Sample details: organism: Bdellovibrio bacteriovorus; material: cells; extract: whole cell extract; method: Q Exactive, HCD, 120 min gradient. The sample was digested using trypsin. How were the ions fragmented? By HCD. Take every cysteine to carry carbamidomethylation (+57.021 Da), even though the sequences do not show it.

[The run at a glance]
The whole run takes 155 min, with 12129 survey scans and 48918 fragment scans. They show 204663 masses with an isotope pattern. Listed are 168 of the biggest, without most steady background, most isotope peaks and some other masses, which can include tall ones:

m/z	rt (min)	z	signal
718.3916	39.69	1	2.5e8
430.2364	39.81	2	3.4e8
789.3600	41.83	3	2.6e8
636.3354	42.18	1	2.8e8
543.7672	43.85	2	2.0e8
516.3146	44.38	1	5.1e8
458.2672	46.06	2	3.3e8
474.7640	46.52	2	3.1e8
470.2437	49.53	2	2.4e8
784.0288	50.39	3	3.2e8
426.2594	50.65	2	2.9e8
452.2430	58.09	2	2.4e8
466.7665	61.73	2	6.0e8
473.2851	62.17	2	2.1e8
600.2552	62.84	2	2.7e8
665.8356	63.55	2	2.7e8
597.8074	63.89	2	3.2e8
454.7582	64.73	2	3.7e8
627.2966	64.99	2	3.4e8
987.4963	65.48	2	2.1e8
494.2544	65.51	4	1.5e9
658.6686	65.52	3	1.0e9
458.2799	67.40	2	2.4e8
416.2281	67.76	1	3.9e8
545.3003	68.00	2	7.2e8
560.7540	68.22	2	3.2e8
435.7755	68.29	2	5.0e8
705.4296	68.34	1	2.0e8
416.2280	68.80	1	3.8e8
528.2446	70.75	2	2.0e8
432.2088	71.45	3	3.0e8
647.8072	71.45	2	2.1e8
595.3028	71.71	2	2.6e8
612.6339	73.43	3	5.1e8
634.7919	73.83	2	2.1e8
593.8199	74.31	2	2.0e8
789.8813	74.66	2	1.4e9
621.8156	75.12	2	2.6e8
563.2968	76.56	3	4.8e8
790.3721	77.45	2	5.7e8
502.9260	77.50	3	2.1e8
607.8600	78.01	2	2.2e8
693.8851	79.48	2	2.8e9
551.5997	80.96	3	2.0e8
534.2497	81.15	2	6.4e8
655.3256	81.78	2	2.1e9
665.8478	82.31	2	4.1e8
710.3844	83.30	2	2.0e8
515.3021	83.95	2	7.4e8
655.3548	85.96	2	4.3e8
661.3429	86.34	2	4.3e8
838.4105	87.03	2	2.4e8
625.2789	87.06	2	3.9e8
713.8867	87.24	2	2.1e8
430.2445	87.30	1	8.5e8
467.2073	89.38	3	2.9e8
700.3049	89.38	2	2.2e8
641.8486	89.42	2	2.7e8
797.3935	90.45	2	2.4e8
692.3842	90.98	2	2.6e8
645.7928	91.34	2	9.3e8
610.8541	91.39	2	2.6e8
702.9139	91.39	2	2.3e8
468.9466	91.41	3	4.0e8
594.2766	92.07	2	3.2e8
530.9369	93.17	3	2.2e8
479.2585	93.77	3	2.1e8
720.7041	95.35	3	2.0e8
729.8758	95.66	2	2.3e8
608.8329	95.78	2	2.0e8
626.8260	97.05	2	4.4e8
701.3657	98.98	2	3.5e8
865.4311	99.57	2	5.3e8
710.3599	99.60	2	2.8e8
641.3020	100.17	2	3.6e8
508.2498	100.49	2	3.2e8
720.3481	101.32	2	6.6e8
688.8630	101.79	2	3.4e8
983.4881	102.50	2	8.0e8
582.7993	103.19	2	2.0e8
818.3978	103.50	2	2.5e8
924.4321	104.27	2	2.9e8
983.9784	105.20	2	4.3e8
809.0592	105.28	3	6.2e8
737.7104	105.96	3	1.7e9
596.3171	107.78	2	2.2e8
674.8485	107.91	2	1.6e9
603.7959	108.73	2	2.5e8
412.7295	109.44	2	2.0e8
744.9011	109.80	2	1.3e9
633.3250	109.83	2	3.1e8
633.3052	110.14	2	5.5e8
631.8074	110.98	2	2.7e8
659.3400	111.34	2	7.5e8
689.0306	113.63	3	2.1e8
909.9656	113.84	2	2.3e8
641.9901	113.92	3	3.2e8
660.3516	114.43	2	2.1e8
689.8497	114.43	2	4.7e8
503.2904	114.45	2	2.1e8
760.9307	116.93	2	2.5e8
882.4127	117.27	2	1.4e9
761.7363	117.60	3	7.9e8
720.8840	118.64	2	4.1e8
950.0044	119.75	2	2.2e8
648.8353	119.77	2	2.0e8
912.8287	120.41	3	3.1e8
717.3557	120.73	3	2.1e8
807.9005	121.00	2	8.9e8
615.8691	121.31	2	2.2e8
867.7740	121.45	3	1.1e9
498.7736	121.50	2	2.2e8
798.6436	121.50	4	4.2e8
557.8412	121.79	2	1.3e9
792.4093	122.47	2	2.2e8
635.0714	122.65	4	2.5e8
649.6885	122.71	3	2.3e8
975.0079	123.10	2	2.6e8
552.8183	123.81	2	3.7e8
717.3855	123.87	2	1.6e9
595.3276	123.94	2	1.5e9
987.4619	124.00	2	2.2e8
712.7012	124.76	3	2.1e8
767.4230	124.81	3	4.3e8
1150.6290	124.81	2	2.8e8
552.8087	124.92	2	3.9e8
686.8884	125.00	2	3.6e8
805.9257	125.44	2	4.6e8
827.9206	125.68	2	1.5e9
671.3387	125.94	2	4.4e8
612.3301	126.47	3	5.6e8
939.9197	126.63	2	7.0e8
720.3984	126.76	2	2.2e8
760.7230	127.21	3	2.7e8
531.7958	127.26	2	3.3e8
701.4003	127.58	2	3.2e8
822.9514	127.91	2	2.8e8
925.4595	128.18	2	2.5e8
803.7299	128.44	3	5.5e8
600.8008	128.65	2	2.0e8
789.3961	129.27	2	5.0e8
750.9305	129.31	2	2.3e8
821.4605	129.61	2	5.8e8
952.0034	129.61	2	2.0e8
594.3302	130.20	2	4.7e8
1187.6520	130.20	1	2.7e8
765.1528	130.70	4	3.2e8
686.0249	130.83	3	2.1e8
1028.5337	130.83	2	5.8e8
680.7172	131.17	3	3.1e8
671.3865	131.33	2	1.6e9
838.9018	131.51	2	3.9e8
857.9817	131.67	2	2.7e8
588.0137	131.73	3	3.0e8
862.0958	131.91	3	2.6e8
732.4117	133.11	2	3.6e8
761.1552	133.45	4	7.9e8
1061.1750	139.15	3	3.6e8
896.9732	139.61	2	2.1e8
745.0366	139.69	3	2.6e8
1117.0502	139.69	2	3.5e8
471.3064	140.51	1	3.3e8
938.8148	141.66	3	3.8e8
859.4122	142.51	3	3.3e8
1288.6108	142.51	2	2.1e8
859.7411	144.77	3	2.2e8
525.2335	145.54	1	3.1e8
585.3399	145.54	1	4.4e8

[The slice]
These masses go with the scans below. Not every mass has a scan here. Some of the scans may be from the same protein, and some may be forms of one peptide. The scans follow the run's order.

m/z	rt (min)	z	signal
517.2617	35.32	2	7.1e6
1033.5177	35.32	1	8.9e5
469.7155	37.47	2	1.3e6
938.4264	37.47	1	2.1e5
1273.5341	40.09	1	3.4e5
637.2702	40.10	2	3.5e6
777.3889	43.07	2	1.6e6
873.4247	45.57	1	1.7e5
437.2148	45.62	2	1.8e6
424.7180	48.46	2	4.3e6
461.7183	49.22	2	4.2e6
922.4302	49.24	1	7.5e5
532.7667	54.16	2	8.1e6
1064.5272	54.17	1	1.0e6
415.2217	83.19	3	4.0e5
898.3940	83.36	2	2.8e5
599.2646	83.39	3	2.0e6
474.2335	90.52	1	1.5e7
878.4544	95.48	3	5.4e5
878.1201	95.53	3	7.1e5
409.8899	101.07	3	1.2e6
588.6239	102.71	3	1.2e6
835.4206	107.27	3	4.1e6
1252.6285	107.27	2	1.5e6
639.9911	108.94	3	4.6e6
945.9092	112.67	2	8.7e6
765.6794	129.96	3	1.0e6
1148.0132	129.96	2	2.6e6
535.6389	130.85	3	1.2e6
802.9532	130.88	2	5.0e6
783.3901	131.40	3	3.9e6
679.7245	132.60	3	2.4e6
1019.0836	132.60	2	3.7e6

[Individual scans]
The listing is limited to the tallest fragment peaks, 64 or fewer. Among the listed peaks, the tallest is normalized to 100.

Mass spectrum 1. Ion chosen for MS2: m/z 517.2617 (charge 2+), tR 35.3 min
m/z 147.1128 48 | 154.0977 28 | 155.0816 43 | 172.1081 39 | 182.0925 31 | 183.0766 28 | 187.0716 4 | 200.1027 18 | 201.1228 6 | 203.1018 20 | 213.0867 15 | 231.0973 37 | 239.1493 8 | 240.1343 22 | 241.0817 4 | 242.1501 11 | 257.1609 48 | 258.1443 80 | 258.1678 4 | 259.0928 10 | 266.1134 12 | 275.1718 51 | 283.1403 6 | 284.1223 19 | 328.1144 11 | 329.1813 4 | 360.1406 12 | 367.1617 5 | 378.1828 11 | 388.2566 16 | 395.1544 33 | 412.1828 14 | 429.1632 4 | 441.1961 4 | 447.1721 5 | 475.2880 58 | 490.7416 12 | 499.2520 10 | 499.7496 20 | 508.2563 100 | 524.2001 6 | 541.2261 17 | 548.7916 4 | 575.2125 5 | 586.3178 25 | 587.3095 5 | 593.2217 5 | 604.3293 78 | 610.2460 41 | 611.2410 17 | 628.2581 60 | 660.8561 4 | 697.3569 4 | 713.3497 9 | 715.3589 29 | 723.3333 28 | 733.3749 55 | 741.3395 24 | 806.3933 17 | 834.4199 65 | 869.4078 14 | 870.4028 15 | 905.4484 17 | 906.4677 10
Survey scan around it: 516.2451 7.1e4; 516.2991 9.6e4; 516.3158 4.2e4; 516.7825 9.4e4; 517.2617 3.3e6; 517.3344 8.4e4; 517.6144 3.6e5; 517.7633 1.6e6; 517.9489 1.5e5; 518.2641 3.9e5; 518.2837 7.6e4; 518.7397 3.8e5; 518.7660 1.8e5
Sequence: QATEESIQK
Probability: 99%
From: Biosynthetic arginine decarboxylase (speA, Q6MQU4)
Fragment assignments: 147.1128 y1, 172.1081 a2, 182.0925 b2-H2O, 183.0766 b2-NH3, 200.1027 b2, 201.1228 internal SI, 203.1018 internal TE-CO, 213.0867 internal TE-H2O, 231.0973 internal TE, 241.0817 internal EE-H2O, 242.1501 internal IQ, 257.1609 y2-H2O, 258.1443 y2-NH3, 259.0928 internal EE, 275.1718 y2, 283.1403 b3-H2O, 284.1223 b3-NH3, 329.1813 internal SIQ, 360.1406 internal TEE, 388.2566 y3, 412.1828 b4-H2O, 447.1721 internal TEES, 475.2880 y4, 508.2563 parent-H2O++, 541.2261 b5-H2O, 586.3178 y5-H2O, 587.3095 y5-NH3, 604.3293 y5, 628.2581 b6-H2O, 715.3589 y6-H2O, 733.3749 y6, 741.3395 b7-H2O, 834.4199 y7, 869.4078 b8-H2O

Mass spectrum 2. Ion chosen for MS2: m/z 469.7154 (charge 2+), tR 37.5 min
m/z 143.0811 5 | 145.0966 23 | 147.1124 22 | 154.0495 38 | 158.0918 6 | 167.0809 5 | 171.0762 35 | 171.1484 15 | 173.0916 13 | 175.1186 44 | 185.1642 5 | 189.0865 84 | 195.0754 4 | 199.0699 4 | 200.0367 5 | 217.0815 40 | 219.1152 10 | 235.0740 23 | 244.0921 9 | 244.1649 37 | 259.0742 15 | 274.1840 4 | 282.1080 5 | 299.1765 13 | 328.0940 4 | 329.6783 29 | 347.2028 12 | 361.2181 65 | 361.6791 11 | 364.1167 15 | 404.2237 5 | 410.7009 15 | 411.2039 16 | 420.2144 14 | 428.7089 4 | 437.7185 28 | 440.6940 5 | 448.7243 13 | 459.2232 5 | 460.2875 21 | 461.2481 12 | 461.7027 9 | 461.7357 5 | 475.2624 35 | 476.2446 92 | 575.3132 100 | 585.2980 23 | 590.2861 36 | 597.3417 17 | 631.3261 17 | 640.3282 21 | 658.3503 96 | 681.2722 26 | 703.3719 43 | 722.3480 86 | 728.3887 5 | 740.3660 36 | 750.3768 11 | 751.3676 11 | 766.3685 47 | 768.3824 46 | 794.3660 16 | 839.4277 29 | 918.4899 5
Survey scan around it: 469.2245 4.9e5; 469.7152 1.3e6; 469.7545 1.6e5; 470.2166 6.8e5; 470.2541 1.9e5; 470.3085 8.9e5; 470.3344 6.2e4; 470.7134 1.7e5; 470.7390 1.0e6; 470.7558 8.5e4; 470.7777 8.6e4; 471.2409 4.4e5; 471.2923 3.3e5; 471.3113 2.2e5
Sequence: SEM[Oxidation]VDSVR
Probability: 99%
From: Biosynthetic arginine decarboxylase (speA, Q6MQU4)
Fragment assignments: 158.0918 y1-NH3, 175.1186 y1, 189.0865 a2, 199.0699 b2-H2O, 217.0815 b2, 274.1840 y2, 329.6783 y6-CH4SO++, 361.2181 y3, 361.6791 y6++, 364.1167 b3, 437.7185 parent-CH4SO++, 459.2232 y4-NH3, 476.2446 y4, 575.3132 y5, 658.3503 y6-CH4SO, 722.3480 y6

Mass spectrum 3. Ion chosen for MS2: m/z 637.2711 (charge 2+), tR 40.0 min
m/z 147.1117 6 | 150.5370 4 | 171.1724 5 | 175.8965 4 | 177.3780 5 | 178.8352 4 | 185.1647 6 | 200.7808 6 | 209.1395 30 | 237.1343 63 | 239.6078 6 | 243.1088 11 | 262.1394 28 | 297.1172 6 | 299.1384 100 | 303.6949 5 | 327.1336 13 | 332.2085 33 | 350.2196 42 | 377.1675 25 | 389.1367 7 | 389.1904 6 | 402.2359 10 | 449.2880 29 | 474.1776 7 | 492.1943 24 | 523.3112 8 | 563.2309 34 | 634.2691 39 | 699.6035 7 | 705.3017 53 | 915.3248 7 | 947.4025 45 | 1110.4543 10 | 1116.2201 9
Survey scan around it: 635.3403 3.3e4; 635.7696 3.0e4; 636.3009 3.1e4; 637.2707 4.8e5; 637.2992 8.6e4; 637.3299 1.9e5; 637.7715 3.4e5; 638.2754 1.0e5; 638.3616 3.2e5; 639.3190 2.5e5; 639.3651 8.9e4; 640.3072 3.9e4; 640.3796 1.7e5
Sequence: YYNQAAADDDK
Probability: 99%
From: Methyl accepting chemotaxis protein (tsr, Q6MMZ7)
Fragment assignments: 147.1117 y1, 243.1088 internal NQ, 262.1394 y2, 299.1384 a2, 327.1336 b2, 377.1675 y3, 474.1776 y4-H2O, 492.1943 y4, 563.2309 y5, 634.2691 y6, 705.3017 y7, 947.4025 y9, 1110.4543 y10

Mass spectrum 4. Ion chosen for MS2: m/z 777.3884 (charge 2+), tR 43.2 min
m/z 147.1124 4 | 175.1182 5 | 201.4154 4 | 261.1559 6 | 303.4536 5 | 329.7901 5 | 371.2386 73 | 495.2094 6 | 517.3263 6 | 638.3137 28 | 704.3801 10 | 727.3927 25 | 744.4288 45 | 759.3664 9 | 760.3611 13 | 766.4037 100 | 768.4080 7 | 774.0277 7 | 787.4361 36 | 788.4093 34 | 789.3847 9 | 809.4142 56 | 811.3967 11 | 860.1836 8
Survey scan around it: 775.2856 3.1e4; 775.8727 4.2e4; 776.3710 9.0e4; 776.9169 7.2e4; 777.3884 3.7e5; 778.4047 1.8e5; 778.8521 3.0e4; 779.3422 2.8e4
Sequence: unidentified

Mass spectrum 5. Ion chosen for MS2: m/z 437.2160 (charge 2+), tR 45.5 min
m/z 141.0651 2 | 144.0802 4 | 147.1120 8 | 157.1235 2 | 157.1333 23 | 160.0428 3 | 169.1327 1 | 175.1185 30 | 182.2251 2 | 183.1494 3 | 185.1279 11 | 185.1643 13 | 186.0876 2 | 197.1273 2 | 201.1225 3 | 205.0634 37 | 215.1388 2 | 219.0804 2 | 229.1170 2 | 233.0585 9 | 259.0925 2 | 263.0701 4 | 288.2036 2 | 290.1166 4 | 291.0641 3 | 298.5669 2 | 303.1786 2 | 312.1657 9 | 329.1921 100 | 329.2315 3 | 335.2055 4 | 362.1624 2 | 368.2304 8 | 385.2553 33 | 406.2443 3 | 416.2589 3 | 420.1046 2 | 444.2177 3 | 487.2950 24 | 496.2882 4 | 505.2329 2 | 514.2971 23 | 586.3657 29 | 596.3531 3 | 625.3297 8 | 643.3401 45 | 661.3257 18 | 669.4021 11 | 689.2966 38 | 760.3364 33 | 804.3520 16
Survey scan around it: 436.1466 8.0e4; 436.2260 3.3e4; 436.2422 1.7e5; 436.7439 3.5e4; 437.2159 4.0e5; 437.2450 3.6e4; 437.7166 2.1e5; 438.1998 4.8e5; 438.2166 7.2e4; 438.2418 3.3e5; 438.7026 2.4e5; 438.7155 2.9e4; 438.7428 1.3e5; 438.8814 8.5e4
Sequence: IAGGMDPGR
Probability: 98%
From: Lipoprotein (Bd1037, Q6MP30)
Fragment assignments: 157.1333 a2, 175.1185 y1, 185.1279 b2, 186.0876 internal AGG, 312.1657 y3-NH3, 329.1921 y3, 444.2177 y4, 689.2966 y7, 760.3364 y8

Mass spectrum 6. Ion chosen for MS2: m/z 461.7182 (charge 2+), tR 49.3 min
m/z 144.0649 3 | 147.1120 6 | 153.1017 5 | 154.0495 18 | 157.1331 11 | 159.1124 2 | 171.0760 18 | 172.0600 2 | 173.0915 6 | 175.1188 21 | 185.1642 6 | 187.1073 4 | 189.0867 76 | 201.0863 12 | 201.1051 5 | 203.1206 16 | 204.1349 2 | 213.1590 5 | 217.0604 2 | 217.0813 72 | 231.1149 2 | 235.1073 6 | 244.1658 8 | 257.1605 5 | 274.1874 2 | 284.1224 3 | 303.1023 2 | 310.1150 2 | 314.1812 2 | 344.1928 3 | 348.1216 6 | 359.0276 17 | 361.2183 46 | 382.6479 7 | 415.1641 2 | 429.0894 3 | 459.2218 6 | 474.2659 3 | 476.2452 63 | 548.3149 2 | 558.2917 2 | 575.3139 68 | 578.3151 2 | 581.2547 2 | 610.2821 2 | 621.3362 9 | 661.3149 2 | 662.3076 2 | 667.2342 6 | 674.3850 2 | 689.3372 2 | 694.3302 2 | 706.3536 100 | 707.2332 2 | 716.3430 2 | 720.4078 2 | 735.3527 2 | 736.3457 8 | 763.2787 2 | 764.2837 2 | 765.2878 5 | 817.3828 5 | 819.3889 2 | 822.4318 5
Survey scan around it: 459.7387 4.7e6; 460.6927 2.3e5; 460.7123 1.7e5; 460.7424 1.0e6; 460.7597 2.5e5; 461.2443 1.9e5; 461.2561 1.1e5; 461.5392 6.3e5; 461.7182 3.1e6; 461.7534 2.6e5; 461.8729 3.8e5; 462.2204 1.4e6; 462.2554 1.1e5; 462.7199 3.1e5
Compared with scan 2, this peptide measures about 15.99 Da lighter. The peaks in common include that scan's b2, y1, y2, y3, y4 and y5. Moved by the same mass: that scan's b3 to 348.1216, y6 to 706.3536.
Sequence: SEMVDSVR
Probability: 99%
From: Biosynthetic arginine decarboxylase (speA, Q6MQU4)
Fragment assignments: 159.1124 internal SV-CO, 175.1188 y1, 187.1073 internal SV, 189.0867 a2, 203.1206 internal MV-CO, 217.0813 b2, 231.1149 internal MV, 257.1605 y2-NH3, 274.1874 y2, 344.1928 y3-NH3, 348.1216 b3, 361.2183 y3, 459.2218 y4-NH3, 476.2452 y4, 558.2917 y5-NH3, 575.3139 y5, 706.3536 y6, 817.3828 y7-H2O

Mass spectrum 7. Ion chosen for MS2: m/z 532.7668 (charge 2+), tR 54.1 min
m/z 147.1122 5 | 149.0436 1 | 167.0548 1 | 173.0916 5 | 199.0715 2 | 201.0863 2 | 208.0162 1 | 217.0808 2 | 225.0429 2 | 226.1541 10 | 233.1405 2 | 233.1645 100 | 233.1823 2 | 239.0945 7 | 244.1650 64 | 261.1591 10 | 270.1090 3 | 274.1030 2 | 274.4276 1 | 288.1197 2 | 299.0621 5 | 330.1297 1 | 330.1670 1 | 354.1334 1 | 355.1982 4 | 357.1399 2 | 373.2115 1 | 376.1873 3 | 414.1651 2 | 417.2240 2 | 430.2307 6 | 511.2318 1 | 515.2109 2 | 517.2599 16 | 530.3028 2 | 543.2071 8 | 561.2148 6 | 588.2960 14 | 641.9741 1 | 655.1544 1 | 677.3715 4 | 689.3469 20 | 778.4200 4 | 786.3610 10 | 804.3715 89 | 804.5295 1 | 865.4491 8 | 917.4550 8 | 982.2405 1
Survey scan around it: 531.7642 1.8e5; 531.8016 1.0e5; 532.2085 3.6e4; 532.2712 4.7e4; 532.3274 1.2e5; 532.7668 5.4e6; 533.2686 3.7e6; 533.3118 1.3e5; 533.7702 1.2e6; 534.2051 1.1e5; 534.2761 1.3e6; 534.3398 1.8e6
Sequence: FIDTASGEPK
Probability: 99%
From: Biosynthetic arginine decarboxylase (speA, Q6MQU4)
Fragment assignments: 147.1122 y1, 173.0916 internal TA, 199.0715 internal DT-H2O, 217.0808 internal DT, 226.1541 y2-H2O, 233.1645 a2, 244.1650 y2, 261.1591 b2, 270.1090 internal DTA-H2O, 274.1030 internal SGE, 288.1197 internal DTA, 330.1670 internal IDT, 355.1982 y3-H2O, 373.2115 y3, 376.1873 b3, 430.2307 y4, 517.2599 y5, 588.2960 y6, 689.3469 y7, 786.3610 y8-H2O, 804.3715 y8, 917.4550 y9

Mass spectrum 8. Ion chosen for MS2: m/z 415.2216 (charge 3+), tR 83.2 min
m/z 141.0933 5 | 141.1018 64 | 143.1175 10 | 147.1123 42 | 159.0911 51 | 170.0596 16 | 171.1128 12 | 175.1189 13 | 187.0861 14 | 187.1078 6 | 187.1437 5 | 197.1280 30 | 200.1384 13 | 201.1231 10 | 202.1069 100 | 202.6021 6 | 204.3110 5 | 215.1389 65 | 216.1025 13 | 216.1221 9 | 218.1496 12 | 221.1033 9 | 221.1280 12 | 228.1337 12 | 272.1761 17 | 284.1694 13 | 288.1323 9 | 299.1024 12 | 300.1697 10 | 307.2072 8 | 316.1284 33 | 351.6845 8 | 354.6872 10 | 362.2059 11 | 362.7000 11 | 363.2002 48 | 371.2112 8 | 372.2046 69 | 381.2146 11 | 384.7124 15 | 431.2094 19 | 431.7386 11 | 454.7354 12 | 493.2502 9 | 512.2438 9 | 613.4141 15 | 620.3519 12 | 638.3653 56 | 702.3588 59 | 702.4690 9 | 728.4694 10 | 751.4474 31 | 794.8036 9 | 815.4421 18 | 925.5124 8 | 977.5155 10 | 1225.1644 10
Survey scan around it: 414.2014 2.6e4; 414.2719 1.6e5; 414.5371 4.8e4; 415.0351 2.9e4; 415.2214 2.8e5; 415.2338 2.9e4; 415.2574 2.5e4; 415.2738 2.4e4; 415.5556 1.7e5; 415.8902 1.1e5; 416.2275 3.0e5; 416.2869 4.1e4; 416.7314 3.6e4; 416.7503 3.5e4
Sequence: LWEIGTIM[Oxidation]HK
Probability: 99%
From: Methyl accepting chemotaxis protein (tsr, Q6MMZ7)
Fragment assignments: 147.1123 y1, 159.0911 immonium W, 272.1761 a2, 284.1694 y2, 300.1697 b2, 351.6845 y6++, 431.2094 y3, 702.3588 y6, 751.4474 y7-CH4SO, 815.4421 y7

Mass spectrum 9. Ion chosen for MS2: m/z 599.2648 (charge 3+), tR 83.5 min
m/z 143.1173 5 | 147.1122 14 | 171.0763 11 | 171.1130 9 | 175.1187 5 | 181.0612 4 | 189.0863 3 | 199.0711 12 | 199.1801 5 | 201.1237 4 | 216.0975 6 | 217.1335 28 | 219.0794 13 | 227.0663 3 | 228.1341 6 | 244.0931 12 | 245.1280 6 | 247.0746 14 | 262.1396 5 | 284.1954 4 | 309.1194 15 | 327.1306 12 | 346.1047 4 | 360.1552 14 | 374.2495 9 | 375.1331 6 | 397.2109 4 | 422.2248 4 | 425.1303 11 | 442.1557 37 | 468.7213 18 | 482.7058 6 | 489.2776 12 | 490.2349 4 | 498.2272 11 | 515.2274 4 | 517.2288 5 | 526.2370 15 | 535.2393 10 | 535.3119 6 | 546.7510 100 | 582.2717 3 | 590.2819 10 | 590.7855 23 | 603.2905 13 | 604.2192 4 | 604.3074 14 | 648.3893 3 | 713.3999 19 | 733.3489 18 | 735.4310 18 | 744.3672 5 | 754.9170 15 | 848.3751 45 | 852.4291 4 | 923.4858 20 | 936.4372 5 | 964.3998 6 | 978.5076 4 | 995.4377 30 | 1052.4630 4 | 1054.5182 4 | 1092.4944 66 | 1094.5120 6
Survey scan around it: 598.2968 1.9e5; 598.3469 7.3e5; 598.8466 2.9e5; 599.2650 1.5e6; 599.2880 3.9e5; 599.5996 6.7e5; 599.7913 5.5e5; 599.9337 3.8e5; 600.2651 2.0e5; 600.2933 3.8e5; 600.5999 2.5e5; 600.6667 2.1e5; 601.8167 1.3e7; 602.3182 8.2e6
Sequence: ESQDMIPFDEDDRAK
Probability: 99%
From: Methyl accepting chemotaxis protein (tsr, Q6MMZ7)
Fragment assignments: 147.1122 y1, 189.0863 a2, 199.0711 b2-H2O, 201.1237 y2-NH3, 216.0975 internal SQ, 217.1335 internal PF-CO, 219.0794 internal DM-CO, 244.0931 internal QD, 245.1280 internal PF, 247.0746 internal DM, 327.1306 b3-H2O, 360.1552 internal PFD, 374.2495 y3, 375.1331 internal QDM, 442.1557 b4-H2O, 489.2776 y4, 498.2272 y8++, 546.7510 y9++, 603.2905 y10++, 604.3074 y5, 733.3489 y6, 848.3751 y7, 995.4377 y8, 1092.4944 y9

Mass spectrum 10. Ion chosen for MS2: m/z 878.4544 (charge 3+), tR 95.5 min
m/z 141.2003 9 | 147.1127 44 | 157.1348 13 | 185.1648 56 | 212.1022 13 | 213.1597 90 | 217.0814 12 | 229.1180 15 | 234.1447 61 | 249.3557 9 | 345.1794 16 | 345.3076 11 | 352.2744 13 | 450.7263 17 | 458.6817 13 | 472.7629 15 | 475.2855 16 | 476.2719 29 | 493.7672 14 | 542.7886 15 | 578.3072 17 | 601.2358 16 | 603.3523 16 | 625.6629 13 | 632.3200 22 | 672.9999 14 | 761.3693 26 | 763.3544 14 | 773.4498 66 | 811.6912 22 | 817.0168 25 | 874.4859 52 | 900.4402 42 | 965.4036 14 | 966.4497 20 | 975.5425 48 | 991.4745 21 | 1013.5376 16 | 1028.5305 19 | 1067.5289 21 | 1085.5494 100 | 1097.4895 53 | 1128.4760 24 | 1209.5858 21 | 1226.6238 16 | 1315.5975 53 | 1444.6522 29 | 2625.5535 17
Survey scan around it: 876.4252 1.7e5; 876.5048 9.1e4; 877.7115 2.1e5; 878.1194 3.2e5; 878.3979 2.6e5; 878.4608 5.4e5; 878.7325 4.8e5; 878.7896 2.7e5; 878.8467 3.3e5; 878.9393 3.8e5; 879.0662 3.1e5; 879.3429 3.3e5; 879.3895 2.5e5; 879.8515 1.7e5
Sequence: KVSDLNNEIAAASSEQTTGIQQISK via the M+1 peak
Probability: 99%
From: Methyl accepting chemotaxis protein (tsr, Q6MMZ7)
Fragment assignments: 147.1127 y1, 234.1447 y2, 450.7263 b8++, 475.2855 y4, 542.7886 b10++, 578.3072 b11++, 603.3523 y5, 773.4498 y7, 874.4859 y8, 900.4402 b8, 975.5425 y9, 1013.5376 b9, 1067.5289 b10-NH3, 1226.6238 b12

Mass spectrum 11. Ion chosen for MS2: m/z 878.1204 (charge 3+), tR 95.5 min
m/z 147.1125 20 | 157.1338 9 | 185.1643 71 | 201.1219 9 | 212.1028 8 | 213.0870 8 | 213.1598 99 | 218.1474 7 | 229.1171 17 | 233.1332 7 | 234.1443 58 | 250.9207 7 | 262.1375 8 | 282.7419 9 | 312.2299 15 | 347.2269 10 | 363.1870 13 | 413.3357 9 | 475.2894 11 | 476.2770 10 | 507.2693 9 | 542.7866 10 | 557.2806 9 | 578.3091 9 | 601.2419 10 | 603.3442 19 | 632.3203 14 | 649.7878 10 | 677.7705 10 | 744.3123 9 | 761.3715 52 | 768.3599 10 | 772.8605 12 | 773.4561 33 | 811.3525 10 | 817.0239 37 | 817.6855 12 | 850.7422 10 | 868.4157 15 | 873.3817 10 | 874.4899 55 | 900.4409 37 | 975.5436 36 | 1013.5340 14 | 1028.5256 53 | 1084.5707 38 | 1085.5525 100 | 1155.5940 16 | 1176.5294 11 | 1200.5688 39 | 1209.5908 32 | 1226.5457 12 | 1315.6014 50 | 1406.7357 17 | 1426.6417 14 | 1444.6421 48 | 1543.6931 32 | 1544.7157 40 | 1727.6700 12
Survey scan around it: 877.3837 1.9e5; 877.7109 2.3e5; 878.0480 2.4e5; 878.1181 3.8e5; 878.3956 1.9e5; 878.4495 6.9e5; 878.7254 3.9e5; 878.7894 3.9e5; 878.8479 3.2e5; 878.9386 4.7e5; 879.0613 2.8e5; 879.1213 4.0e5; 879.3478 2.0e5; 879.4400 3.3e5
Sequence: KVSDLNNEIAAASSEQTTGIQQISK
Probability: 99%
From: Methyl accepting chemotaxis protein (tsr, Q6MMZ7)
Fragment assignments: 147.1125 y1, 234.1443 y2, 347.2269 y3, 475.2894 y4, 507.2693 b9++, 542.7866 b10++, 578.3091 b11++, 603.3442 y5, 773.4561 y7, 874.4899 y8, 900.4409 b8, 975.5436 y9, 1013.5340 b9, 1084.5707 b10, 1155.5940 b11, 1209.5908 b12-NH3, 1406.7357 y13

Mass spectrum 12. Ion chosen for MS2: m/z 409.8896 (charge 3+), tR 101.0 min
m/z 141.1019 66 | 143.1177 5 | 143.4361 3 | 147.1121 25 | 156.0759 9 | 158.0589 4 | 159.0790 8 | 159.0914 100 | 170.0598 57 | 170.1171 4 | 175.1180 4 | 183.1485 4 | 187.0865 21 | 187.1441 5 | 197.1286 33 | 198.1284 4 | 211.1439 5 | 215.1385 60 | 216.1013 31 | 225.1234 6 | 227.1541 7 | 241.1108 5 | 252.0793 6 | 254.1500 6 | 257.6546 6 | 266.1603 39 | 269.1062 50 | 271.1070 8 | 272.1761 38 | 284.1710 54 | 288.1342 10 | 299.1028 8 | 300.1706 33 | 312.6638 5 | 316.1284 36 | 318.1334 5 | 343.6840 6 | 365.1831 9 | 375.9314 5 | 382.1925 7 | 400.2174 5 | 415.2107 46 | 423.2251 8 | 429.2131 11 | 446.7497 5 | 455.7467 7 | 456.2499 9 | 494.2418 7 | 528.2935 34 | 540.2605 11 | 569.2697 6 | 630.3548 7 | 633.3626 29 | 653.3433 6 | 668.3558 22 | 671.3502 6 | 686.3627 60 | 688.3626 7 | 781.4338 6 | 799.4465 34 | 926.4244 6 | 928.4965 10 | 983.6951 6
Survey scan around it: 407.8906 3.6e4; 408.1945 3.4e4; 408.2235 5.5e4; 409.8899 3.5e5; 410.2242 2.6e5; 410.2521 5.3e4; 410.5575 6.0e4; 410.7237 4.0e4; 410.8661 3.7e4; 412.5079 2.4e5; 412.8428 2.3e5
Relative to scan 8, this peptide measures about 16.00 Da lighter. Shared peaks include scan 8's b2, y1 and y2. Moved by the same mass, divided by the ion's charge: scan 8's y3 to 415.2107, y6 to 686.3627, y6++ to 343.6840, y7 to 799.4465.
Sequence: LWEIGTIMHK
Probability: 99%
From: Methyl accepting chemotaxis protein (tsr, Q6MMZ7)
Fragment assignments: 147.1121 y1, 159.0914 immonium W, 187.1441 internal TI-CO, 197.1286 internal TI-H2O, 215.1385 internal TI, 241.1108 internal MH-CO, 266.1603 y2-H2O, 269.1062 internal MH, 272.1761 a2, 284.1710 y2, 288.1342 internal WE-CO, 300.1706 b2, 316.1284 internal WE, 343.6840 y6++, 382.1925 internal IMH, 415.2107 y3, 429.2131 b3, 455.7467 y8-H2O++, 528.2935 y4, 668.3558 y6-H2O, 686.3627 y6, 781.4338 y7-H2O, 799.4465 y7, 928.4965 y8

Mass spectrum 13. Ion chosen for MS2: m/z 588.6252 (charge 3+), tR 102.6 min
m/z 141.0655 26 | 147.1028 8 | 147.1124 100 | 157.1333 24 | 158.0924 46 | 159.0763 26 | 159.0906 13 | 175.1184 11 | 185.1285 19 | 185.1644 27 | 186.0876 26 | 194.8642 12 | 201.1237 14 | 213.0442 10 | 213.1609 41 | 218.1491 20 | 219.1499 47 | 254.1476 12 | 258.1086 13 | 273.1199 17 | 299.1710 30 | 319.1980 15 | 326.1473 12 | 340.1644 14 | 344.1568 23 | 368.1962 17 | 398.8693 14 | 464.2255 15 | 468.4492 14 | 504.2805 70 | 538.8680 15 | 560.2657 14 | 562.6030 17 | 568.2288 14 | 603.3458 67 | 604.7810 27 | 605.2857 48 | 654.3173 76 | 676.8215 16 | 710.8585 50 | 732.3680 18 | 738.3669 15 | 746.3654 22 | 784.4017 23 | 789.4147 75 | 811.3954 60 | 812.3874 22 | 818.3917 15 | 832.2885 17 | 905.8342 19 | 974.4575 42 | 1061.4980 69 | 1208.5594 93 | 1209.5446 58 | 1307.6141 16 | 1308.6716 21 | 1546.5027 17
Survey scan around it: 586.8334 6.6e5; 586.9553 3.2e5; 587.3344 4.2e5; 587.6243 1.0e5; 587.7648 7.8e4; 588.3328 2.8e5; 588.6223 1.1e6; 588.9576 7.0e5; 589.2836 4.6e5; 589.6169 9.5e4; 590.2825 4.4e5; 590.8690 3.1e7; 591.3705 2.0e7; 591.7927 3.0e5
Sequence: unidentified

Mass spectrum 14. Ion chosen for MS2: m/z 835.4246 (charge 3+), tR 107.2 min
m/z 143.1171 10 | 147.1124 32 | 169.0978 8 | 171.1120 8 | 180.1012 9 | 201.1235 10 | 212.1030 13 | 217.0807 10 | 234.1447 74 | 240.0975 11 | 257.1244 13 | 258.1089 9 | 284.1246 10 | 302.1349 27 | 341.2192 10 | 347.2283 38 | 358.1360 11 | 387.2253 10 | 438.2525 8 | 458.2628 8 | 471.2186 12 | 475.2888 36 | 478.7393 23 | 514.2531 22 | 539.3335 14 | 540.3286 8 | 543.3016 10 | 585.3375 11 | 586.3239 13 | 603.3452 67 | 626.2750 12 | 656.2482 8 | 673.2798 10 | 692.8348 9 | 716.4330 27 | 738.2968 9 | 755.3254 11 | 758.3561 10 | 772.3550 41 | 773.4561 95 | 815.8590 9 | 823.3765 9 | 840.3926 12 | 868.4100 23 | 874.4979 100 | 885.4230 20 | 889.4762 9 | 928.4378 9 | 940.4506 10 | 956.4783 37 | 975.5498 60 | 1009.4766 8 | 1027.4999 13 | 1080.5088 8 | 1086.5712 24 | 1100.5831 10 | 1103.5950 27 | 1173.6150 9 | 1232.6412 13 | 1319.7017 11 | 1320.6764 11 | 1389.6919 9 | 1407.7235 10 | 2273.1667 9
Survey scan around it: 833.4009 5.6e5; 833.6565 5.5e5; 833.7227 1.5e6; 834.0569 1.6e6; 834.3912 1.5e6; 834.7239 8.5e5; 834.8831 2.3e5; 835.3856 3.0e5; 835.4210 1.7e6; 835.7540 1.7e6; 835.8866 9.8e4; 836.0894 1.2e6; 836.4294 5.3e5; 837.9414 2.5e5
Compared with scan 11, the neutral mass is about 128.09 Da lighter. Shared peaks include scan 11's y1, y2, y3, y4, y5, y7, y8 and y9. Shifted by that mass: scan 11's b8 to 772.3550 (b7 here), b10 to 956.4783 (b9 here), b11 to 1027.4999 (b10 here).
Sequence: VSDLNNEIAAASSEQTTGIQQISK
Probability: 99%
From: Methyl accepting chemotaxis protein (tsr, Q6MMZ7)
Fragment assignments: 143.1171 internal GI-CO, 147.1124 y1, 169.0978 b2-H2O, 171.1120 internal GI, 201.1235 internal IS, 217.0807 internal SE, 234.1447 y2, 240.0975 internal EQ-H2O, 257.1244 internal QQ, 258.1089 internal EQ, 284.1246 b3-H2O, 302.1349 b3, 347.2283 y3, 358.1360 internal NNE, 387.2253 y7++, 458.2628 y4-NH3, 471.2186 internal LNNE, 475.2888 y4, 543.3016 y10-H2O++, 585.3375 y5-H2O, 586.3239 y5-NH3, 603.3452 y5, 626.2750 b6-NH3, 716.4330 y6, 755.3254 b7-NH3, 772.3550 b7, 773.4561 y7, 868.4100 b8-NH3, 874.4979 y8, 885.4230 b8, 956.4783 b9, 975.5498 y9, 1009.4766 b10-H2O, 1027.4999 b10, 1086.5712 y10-NH3, 1103.5950 y10, 1232.6412 y11, 1319.7017 y12, 1389.6919 y13-NH3

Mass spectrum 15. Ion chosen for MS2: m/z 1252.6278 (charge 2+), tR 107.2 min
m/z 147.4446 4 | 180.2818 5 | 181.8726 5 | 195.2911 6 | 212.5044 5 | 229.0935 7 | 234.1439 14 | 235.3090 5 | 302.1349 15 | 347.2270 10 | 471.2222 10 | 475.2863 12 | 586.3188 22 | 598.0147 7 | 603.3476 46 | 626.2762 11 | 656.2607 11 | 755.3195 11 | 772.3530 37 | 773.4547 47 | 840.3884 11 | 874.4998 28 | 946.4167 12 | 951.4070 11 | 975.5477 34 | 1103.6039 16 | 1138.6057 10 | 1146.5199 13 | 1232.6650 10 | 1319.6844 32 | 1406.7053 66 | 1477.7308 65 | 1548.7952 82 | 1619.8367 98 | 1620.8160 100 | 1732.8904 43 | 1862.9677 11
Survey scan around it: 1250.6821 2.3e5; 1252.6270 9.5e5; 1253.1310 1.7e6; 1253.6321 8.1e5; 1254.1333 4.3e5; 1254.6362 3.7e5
The same neutral mass as scan 14, in a different charge state and at about the same time. Shared peaks include scan 14's y4, y5, y7, y8, y9, y10, y11 and y12.
Sequence: VSDLNNEIAAASSEQTTGIQQISK
Probability: 99%
From: Methyl accepting chemotaxis protein (tsr, Q6MMZ7)
Fragment assignments: 229.0935 internal NN, 234.1439 y2, 302.1349 b3, 347.2270 y3, 471.2222 internal LNNE, 475.2863 y4, 586.3188 y5-NH3, 603.3476 y5, 626.2762 b6-NH3, 755.3195 b7-NH3, 772.3530 b7, 773.4547 y7, 874.4998 y8, 975.5477 y9, 1103.6039 y10, 1232.6650 y11, 1319.6844 y12, 1406.7053 y13, 1477.7308 y14, 1548.7952 y15, 1619.8367 y16, 1732.8904 y17

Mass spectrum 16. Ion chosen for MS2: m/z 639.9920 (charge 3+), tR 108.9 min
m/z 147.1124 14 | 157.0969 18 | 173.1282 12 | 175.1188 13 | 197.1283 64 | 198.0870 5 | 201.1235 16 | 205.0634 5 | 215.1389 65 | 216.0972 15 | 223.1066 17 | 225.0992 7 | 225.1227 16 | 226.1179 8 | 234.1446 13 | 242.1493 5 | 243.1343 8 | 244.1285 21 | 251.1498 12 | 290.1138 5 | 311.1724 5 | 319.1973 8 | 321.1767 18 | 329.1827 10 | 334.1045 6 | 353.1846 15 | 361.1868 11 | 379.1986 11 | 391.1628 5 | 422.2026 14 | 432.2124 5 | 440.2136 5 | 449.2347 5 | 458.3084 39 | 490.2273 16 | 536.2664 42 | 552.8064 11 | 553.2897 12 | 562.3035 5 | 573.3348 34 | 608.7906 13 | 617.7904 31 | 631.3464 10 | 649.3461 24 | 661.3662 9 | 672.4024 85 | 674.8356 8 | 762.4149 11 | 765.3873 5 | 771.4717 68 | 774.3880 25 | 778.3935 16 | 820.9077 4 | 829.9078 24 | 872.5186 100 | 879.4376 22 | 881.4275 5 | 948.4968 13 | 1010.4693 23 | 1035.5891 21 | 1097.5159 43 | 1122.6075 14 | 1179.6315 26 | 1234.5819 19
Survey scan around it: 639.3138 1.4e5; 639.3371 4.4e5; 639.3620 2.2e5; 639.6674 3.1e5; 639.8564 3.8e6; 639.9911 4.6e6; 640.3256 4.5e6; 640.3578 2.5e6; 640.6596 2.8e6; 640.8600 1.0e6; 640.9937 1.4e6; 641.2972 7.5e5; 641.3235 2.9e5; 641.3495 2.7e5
Sequence: EIQSLIHSMTEISQSSK
Probability: 99%
From: Methyl accepting chemotaxis protein (tsr, Q6MMZ7)
Fragment assignments: 147.1124 y1, 215.1389 a2, 225.1227 y4++, 234.1446 y2, 243.1343 b2, 311.1724 internal IQS-H2O, 321.1767 y3, 329.1827 internal IQS, 353.1846 b3-H2O, 432.2124 y4-NH3, 440.2136 b4-H2O, 449.2347 y4, 536.2664 y5, 553.2897 b5-H2O, 608.7906 y11-H2O++, 617.7904 y11++, 631.3464 y6-H2O, 649.3461 y6, 765.3873 y14-H2O++, 774.3880 y14++, 778.3935 y7, 829.9078 y15-NH3++, 879.4376 y8, 1010.4693 y9, 1097.5159 y10, 1234.5819 y11

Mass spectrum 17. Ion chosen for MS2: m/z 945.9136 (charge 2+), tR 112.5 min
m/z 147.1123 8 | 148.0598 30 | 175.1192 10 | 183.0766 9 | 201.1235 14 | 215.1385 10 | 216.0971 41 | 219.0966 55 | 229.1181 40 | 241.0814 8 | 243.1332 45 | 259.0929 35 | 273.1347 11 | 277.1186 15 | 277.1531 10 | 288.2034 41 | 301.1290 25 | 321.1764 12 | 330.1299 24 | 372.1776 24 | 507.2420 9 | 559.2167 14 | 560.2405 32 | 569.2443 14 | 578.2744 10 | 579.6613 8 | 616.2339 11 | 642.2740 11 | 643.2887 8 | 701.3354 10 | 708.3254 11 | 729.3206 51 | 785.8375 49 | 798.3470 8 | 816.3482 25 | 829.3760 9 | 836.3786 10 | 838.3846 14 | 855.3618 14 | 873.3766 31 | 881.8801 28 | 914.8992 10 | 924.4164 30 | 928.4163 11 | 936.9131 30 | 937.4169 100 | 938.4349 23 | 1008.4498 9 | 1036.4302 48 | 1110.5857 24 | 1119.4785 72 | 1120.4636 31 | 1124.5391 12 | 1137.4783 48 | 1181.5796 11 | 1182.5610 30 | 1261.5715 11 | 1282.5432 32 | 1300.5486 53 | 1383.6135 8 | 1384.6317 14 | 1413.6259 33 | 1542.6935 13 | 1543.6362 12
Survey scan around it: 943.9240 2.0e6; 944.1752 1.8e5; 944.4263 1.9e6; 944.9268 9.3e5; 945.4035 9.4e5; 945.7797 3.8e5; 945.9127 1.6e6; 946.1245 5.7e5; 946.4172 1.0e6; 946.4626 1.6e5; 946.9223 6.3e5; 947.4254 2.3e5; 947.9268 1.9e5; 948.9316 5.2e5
Sequence: HYEEGLSGYTYLEEAE via the M+1 peak
Probability: 99%
From: Biosynthetic arginine decarboxylase (speA, Q6MQU4)
Fragment assignments: 148.0598 y1, 201.1235 internal LS, 215.1385 internal LE-CO, 219.0966 y2, 241.0814 internal EE-H2O, 243.1332 internal LE, 259.0929 internal EE, 273.1347 a2, 277.1531 internal YL, 301.1290 b2, 330.1299 y3-H2O, 372.1776 internal LEE, 507.2420 internal TYLE, 559.2167 b4, 560.2405 b10-H2O++, 569.2443 b10++, 616.2339 b5, 729.3206 b6, 798.3470 b7-H2O, 816.3482 b7, 855.3618 b8-H2O, 873.3766 b8, 1036.4302 b9, 1119.4785 b10-H2O, 1137.4783 b10, 1282.5432 b11-H2O, 1300.5486 b11, 1413.6259 b12, 1542.6935 b13

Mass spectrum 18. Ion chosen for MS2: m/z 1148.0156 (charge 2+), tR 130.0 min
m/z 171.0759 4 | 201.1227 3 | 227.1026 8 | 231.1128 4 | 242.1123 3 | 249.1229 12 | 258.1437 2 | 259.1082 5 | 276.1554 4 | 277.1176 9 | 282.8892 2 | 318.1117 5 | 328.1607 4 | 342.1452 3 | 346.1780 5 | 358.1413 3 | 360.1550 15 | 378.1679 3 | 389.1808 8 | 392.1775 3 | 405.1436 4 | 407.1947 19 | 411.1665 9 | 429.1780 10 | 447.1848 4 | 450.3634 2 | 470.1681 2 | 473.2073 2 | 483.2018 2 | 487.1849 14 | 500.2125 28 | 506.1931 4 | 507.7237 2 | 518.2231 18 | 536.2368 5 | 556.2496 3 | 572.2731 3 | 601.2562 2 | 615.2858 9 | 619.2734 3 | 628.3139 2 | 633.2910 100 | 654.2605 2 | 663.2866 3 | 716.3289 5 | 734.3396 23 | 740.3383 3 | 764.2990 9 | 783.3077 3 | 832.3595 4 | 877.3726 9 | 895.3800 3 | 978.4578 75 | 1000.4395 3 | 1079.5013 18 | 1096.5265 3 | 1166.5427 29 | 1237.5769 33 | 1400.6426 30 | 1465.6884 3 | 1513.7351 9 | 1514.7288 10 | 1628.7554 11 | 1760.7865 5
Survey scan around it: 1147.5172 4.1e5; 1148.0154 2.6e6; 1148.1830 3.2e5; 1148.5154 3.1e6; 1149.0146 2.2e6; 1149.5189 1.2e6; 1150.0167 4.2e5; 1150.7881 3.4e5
Sequence: EFTSAMDLYASTPFTPEMEK
Probability: 99%
From: Methyl accepting chemotaxis protein (tsr, Q6MMZ7)
Fragment assignments: 227.1026 internal PE, 249.1229 a2, 258.1437 y2-H2O, 259.1082 b2-H2O, 276.1554 y2, 277.1176 b2, 318.1117 internal AMD, 346.1780 internal TPF, 358.1413 internal PEM, 360.1550 b3-H2O, 378.1679 b3, 389.1808 y3-H2O, 405.1436 internal SAMD, 407.1947 y3, 447.1848 b4-H2O, 487.1849 internal PEME, 518.2231 b5-H2O, 536.2368 b5, 572.2731 internal PFTPE, 615.2858 y5-H2O, 633.2910 y5, 716.3289 y6-H2O, 734.3396 y6, 764.2990 b7-H2O, 877.3726 b8-H2O, 895.3800 b8, 978.4578 y8, 1079.5013 y9, 1166.5427 y10, 1237.5769 y11, 1400.6426 y12, 1513.7351 y13, 1514.7288 y13 M+1, 1628.7554 y14

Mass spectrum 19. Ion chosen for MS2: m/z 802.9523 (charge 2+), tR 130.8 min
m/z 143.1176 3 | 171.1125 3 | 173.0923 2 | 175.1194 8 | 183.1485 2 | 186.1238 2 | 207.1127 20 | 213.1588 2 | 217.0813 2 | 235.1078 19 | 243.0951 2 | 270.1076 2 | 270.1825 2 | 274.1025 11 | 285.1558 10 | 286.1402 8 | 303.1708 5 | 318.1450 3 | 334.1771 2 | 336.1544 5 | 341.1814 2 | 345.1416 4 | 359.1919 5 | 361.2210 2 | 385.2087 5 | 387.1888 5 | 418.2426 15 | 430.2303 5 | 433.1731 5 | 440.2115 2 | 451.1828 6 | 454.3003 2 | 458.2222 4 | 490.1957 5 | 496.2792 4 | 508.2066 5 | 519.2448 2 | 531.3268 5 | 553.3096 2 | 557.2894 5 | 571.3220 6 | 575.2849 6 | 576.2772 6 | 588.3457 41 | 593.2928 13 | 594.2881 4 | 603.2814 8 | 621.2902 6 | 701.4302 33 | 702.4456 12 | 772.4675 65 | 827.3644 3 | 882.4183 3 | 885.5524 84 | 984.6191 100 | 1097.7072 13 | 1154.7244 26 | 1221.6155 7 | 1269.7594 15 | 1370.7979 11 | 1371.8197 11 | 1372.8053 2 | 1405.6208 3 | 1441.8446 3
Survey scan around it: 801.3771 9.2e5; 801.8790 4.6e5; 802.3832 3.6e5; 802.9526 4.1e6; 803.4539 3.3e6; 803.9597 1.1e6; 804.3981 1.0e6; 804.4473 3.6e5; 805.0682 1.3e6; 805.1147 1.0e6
Sequence: YATDGIVLALGIGSVR
Probability: 99%
From: Hexapeptide transferase family protein (Bd1684, Q6MMF0)
Fragment assignments: 143.1176 internal GI-CO, 171.1125 internal GI, 173.0923 internal AT, 175.1194 y1, 207.1127 a2, 213.1588 internal IV, 217.0813 internal TD, 235.1078 b2, 270.1825 internal GIV, 274.1025 internal TDG, 286.1402 internal DGI, 318.1450 b3-H2O, 336.1544 b3, 345.1416 internal ATDG, 361.2210 y3, 385.2087 internal DGIV, 387.1888 internal TDGI, 418.2426 y4, 433.1731 b4-H2O, 451.1828 b4, 490.1957 b5-H2O, 508.2066 b5, 531.3268 y5, 571.3220 y6-NH3, 588.3457 y6, 593.2928 a6, 603.2814 b6-H2O, 621.2902 b6, 701.4302 y7, 772.4675 y8, 885.5524 y9, 984.6191 y10, 1097.7072 y11, 1154.7244 y12, 1269.7594 y13, 1370.7979 y14, 1441.8446 y15

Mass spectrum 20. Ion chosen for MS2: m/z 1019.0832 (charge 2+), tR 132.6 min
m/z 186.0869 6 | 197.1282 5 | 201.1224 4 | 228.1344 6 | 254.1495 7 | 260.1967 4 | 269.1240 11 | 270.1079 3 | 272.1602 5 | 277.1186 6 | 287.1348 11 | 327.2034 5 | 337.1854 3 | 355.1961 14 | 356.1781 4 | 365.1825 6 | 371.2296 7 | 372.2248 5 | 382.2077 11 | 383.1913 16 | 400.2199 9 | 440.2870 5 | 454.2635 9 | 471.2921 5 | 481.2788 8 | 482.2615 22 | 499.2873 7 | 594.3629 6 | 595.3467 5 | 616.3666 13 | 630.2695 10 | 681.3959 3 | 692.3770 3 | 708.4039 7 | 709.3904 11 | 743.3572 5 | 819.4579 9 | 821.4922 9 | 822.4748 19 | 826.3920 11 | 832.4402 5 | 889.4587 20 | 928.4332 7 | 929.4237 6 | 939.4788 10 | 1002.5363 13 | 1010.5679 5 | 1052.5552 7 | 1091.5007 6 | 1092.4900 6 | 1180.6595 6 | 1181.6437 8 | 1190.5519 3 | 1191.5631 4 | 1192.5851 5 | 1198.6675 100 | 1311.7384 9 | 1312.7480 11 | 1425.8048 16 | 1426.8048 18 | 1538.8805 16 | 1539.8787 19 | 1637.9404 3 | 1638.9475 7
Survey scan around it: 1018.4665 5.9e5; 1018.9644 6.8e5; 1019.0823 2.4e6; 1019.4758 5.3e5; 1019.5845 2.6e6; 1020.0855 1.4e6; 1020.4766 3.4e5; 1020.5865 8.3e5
Sequence: QGTLVLNIPVIGTDNEILK
Probability: 99%
From: Hexapeptide transferase family protein (Bd1684, Q6MMF0)
Fragment assignments: 186.0869 b2, 197.1282 internal PV, 228.1344 internal LN, 254.1495 internal GTL-H2O, 260.1967 y2, 269.1240 b3-H2O, 270.1079 b3-NH3, 272.1602 internal GTL, 287.1348 b3, 327.2034 internal VLN, 371.2296 internal GTLV, 372.2248 a4, 382.2077 b4-H2O, 383.1913 b4-NH3, 400.2199 b4, 440.2870 internal LVLN, 471.2921 a5, 481.2788 b5-H2O, 482.2615 b5-NH3, 499.2873 b5, 594.3629 b6-H2O, 595.3467 b6-NH3, 616.3666 y5, 708.4039 b7-H2O, 709.3904 b7-NH3, 821.4922 b8-H2O, 822.4748 b8-NH3, 832.4402 y7, 889.4587 y8, 1002.5363 y9, 1010.5679 parent-NH3++, 1180.6595 y11-H2O, 1181.6437 y11-NH3, 1198.6675 y11, 1311.7384 y12, 1312.7480 y12 M+1, 1425.8048 y13, 1426.8048 y13 M+1, 1538.8805 y14, 1539.8787 y14 M+1, 1637.9404 y15

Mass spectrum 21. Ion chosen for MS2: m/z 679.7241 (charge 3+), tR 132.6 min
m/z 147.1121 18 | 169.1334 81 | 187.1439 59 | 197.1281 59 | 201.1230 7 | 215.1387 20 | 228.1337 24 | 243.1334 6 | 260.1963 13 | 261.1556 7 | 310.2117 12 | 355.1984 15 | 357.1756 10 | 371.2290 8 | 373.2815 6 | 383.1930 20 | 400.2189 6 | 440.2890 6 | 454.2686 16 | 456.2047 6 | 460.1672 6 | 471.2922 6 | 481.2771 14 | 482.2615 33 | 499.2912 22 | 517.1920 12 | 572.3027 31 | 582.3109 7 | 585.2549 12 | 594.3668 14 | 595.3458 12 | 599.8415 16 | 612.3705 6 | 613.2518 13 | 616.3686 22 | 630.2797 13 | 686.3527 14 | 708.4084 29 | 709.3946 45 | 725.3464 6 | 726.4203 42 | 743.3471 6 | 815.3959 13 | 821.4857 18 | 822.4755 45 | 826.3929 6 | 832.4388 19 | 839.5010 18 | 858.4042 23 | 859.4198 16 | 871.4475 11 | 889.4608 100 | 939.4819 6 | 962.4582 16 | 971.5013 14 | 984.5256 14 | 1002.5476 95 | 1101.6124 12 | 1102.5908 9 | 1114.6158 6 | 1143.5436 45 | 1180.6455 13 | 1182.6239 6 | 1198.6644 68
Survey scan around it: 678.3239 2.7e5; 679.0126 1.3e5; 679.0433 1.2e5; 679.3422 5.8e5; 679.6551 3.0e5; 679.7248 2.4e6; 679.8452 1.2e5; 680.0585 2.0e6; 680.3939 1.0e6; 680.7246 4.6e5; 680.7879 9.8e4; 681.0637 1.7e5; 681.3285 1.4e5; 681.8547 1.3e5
Same neutral mass as scan 20, in a different charge state and at about the same time. Shared peaks include scan 20's b4, b5, y2, y5, y7, y8, y9 and y11.
Sequence: QGTLVLNIPVIGTDNEILK
Probability: 99%
From: Hexapeptide transferase family protein (Bd1684, Q6MMF0)
Fragment assignments: 147.1121 y1, 169.1334 internal PV-CO, 187.1439 y3++, 197.1281 internal PV, 215.1387 internal TL, 228.1337 internal LN, 243.1334 internal EI, 260.1963 y2, 310.2117 internal IPV, 357.1756 internal NEI, 371.2290 internal GTLV, 373.2815 y3, 383.1930 b4-NH3, 400.2189 b4, 440.2890 internal LVLN, 460.1672 internal TDNE, 471.2922 a5, 481.2771 b5-H2O, 482.2615 b5-NH3, 499.2912 b5, 594.3668 b6-H2O, 595.3458 b6-NH3, 599.8415 y11++, 612.3705 b6, 616.3686 y5, 708.4084 b7-H2O, 709.3946 b7-NH3, 726.4203 b7, 821.4857 b8-H2O, 822.4755 b8-NH3, 832.4388 y7, 839.5010 b8, 871.4475 y8-H2O, 889.4608 y8, 984.5256 y9-H2O, 1002.5476 y9, 1101.6124 y10, 1180.6455 y11-H2O, 1198.6644 y11

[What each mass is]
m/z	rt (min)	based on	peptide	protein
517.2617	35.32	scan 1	QATEESIQK	speA
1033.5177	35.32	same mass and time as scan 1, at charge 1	QATEESIQK	speA
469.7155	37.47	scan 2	SEM[Oxidation]VDSVR	speA
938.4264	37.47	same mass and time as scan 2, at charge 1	SEM[Oxidation]VDSVR	speA
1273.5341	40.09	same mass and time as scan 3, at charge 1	YYNQAAADDDK	tsr
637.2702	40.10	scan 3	YYNQAAADDDK	tsr
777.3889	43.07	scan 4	unknown	-
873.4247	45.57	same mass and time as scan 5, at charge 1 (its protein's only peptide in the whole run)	IAGGMDPGR	Lipoprotein (Q6MP30) (rests on one peptide)
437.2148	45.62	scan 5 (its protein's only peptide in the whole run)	IAGGMDPGR	Lipoprotein (Q6MP30) (rests on one peptide)
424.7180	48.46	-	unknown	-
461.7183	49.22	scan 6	SEMVDSVR	speA
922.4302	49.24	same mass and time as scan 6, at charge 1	SEMVDSVR	speA
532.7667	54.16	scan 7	FIDTASGEPK	speA
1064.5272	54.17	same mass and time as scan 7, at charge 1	FIDTASGEPK	speA
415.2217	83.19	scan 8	LWEIGTIM[Oxidation]HK	tsr
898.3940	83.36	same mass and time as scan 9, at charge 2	ESQDMIPFDEDDRAK	tsr
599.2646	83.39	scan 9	ESQDMIPFDEDDRAK	tsr
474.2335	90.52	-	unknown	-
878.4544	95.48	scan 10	KVSDLNNEIAAASSEQTTGIQQISK via the M+1 peak	tsr
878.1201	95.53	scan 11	KVSDLNNEIAAASSEQTTGIQQISK	tsr
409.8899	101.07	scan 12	LWEIGTIMHK	tsr
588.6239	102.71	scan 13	unknown	-
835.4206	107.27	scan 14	VSDLNNEIAAASSEQTTGIQQISK	tsr
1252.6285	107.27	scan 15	VSDLNNEIAAASSEQTTGIQQISK	tsr
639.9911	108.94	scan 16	EIQSLIHSMTEISQSSK	tsr
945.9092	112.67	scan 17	HYEEGLSGYTYLEEAE via the M+1 peak	speA
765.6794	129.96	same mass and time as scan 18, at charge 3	EFTSAMDLYASTPFTPEMEK	tsr
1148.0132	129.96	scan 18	EFTSAMDLYASTPFTPEMEK	tsr
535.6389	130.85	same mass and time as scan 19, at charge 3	YATDGIVLALGIGSVR	Hexapeptide transferase family protein (Q6MMF0)
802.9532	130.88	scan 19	YATDGIVLALGIGSVR	Hexapeptide transferase family protein (Q6MMF0)
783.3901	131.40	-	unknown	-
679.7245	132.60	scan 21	QGTLVLNIPVIGTDNEILK	Hexapeptide transferase family protein (Q6MMF0)
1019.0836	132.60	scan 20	QGTLVLNIPVIGTDNEILK	Hexapeptide transferase family protein (Q6MMF0)

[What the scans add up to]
- Scans 1, 2, 6, 7 and 17: 4 peptides of Biosynthetic arginine decarboxylase (speA, Q6MQU4). These scans cover residues 535-544, 617-633 and 647-662 of its 662 residues.
- Scans 3, 8, 9, 10, 11, 12, 14, 15, 16 and 18: 7 peptides of Methyl accepting chemotaxis protein (tsr, Q6MMZ7). These scans cover residues 82-101, 143-152, 160-170, 289-305, 397-421 and 511-525 of its 532 residues.
- Scans 19, 20 and 21: 2 peptides of Hexapeptide transferase family protein (Bd1684, Q6MMF0). These scans cover residues 40-74 of its 219 residues.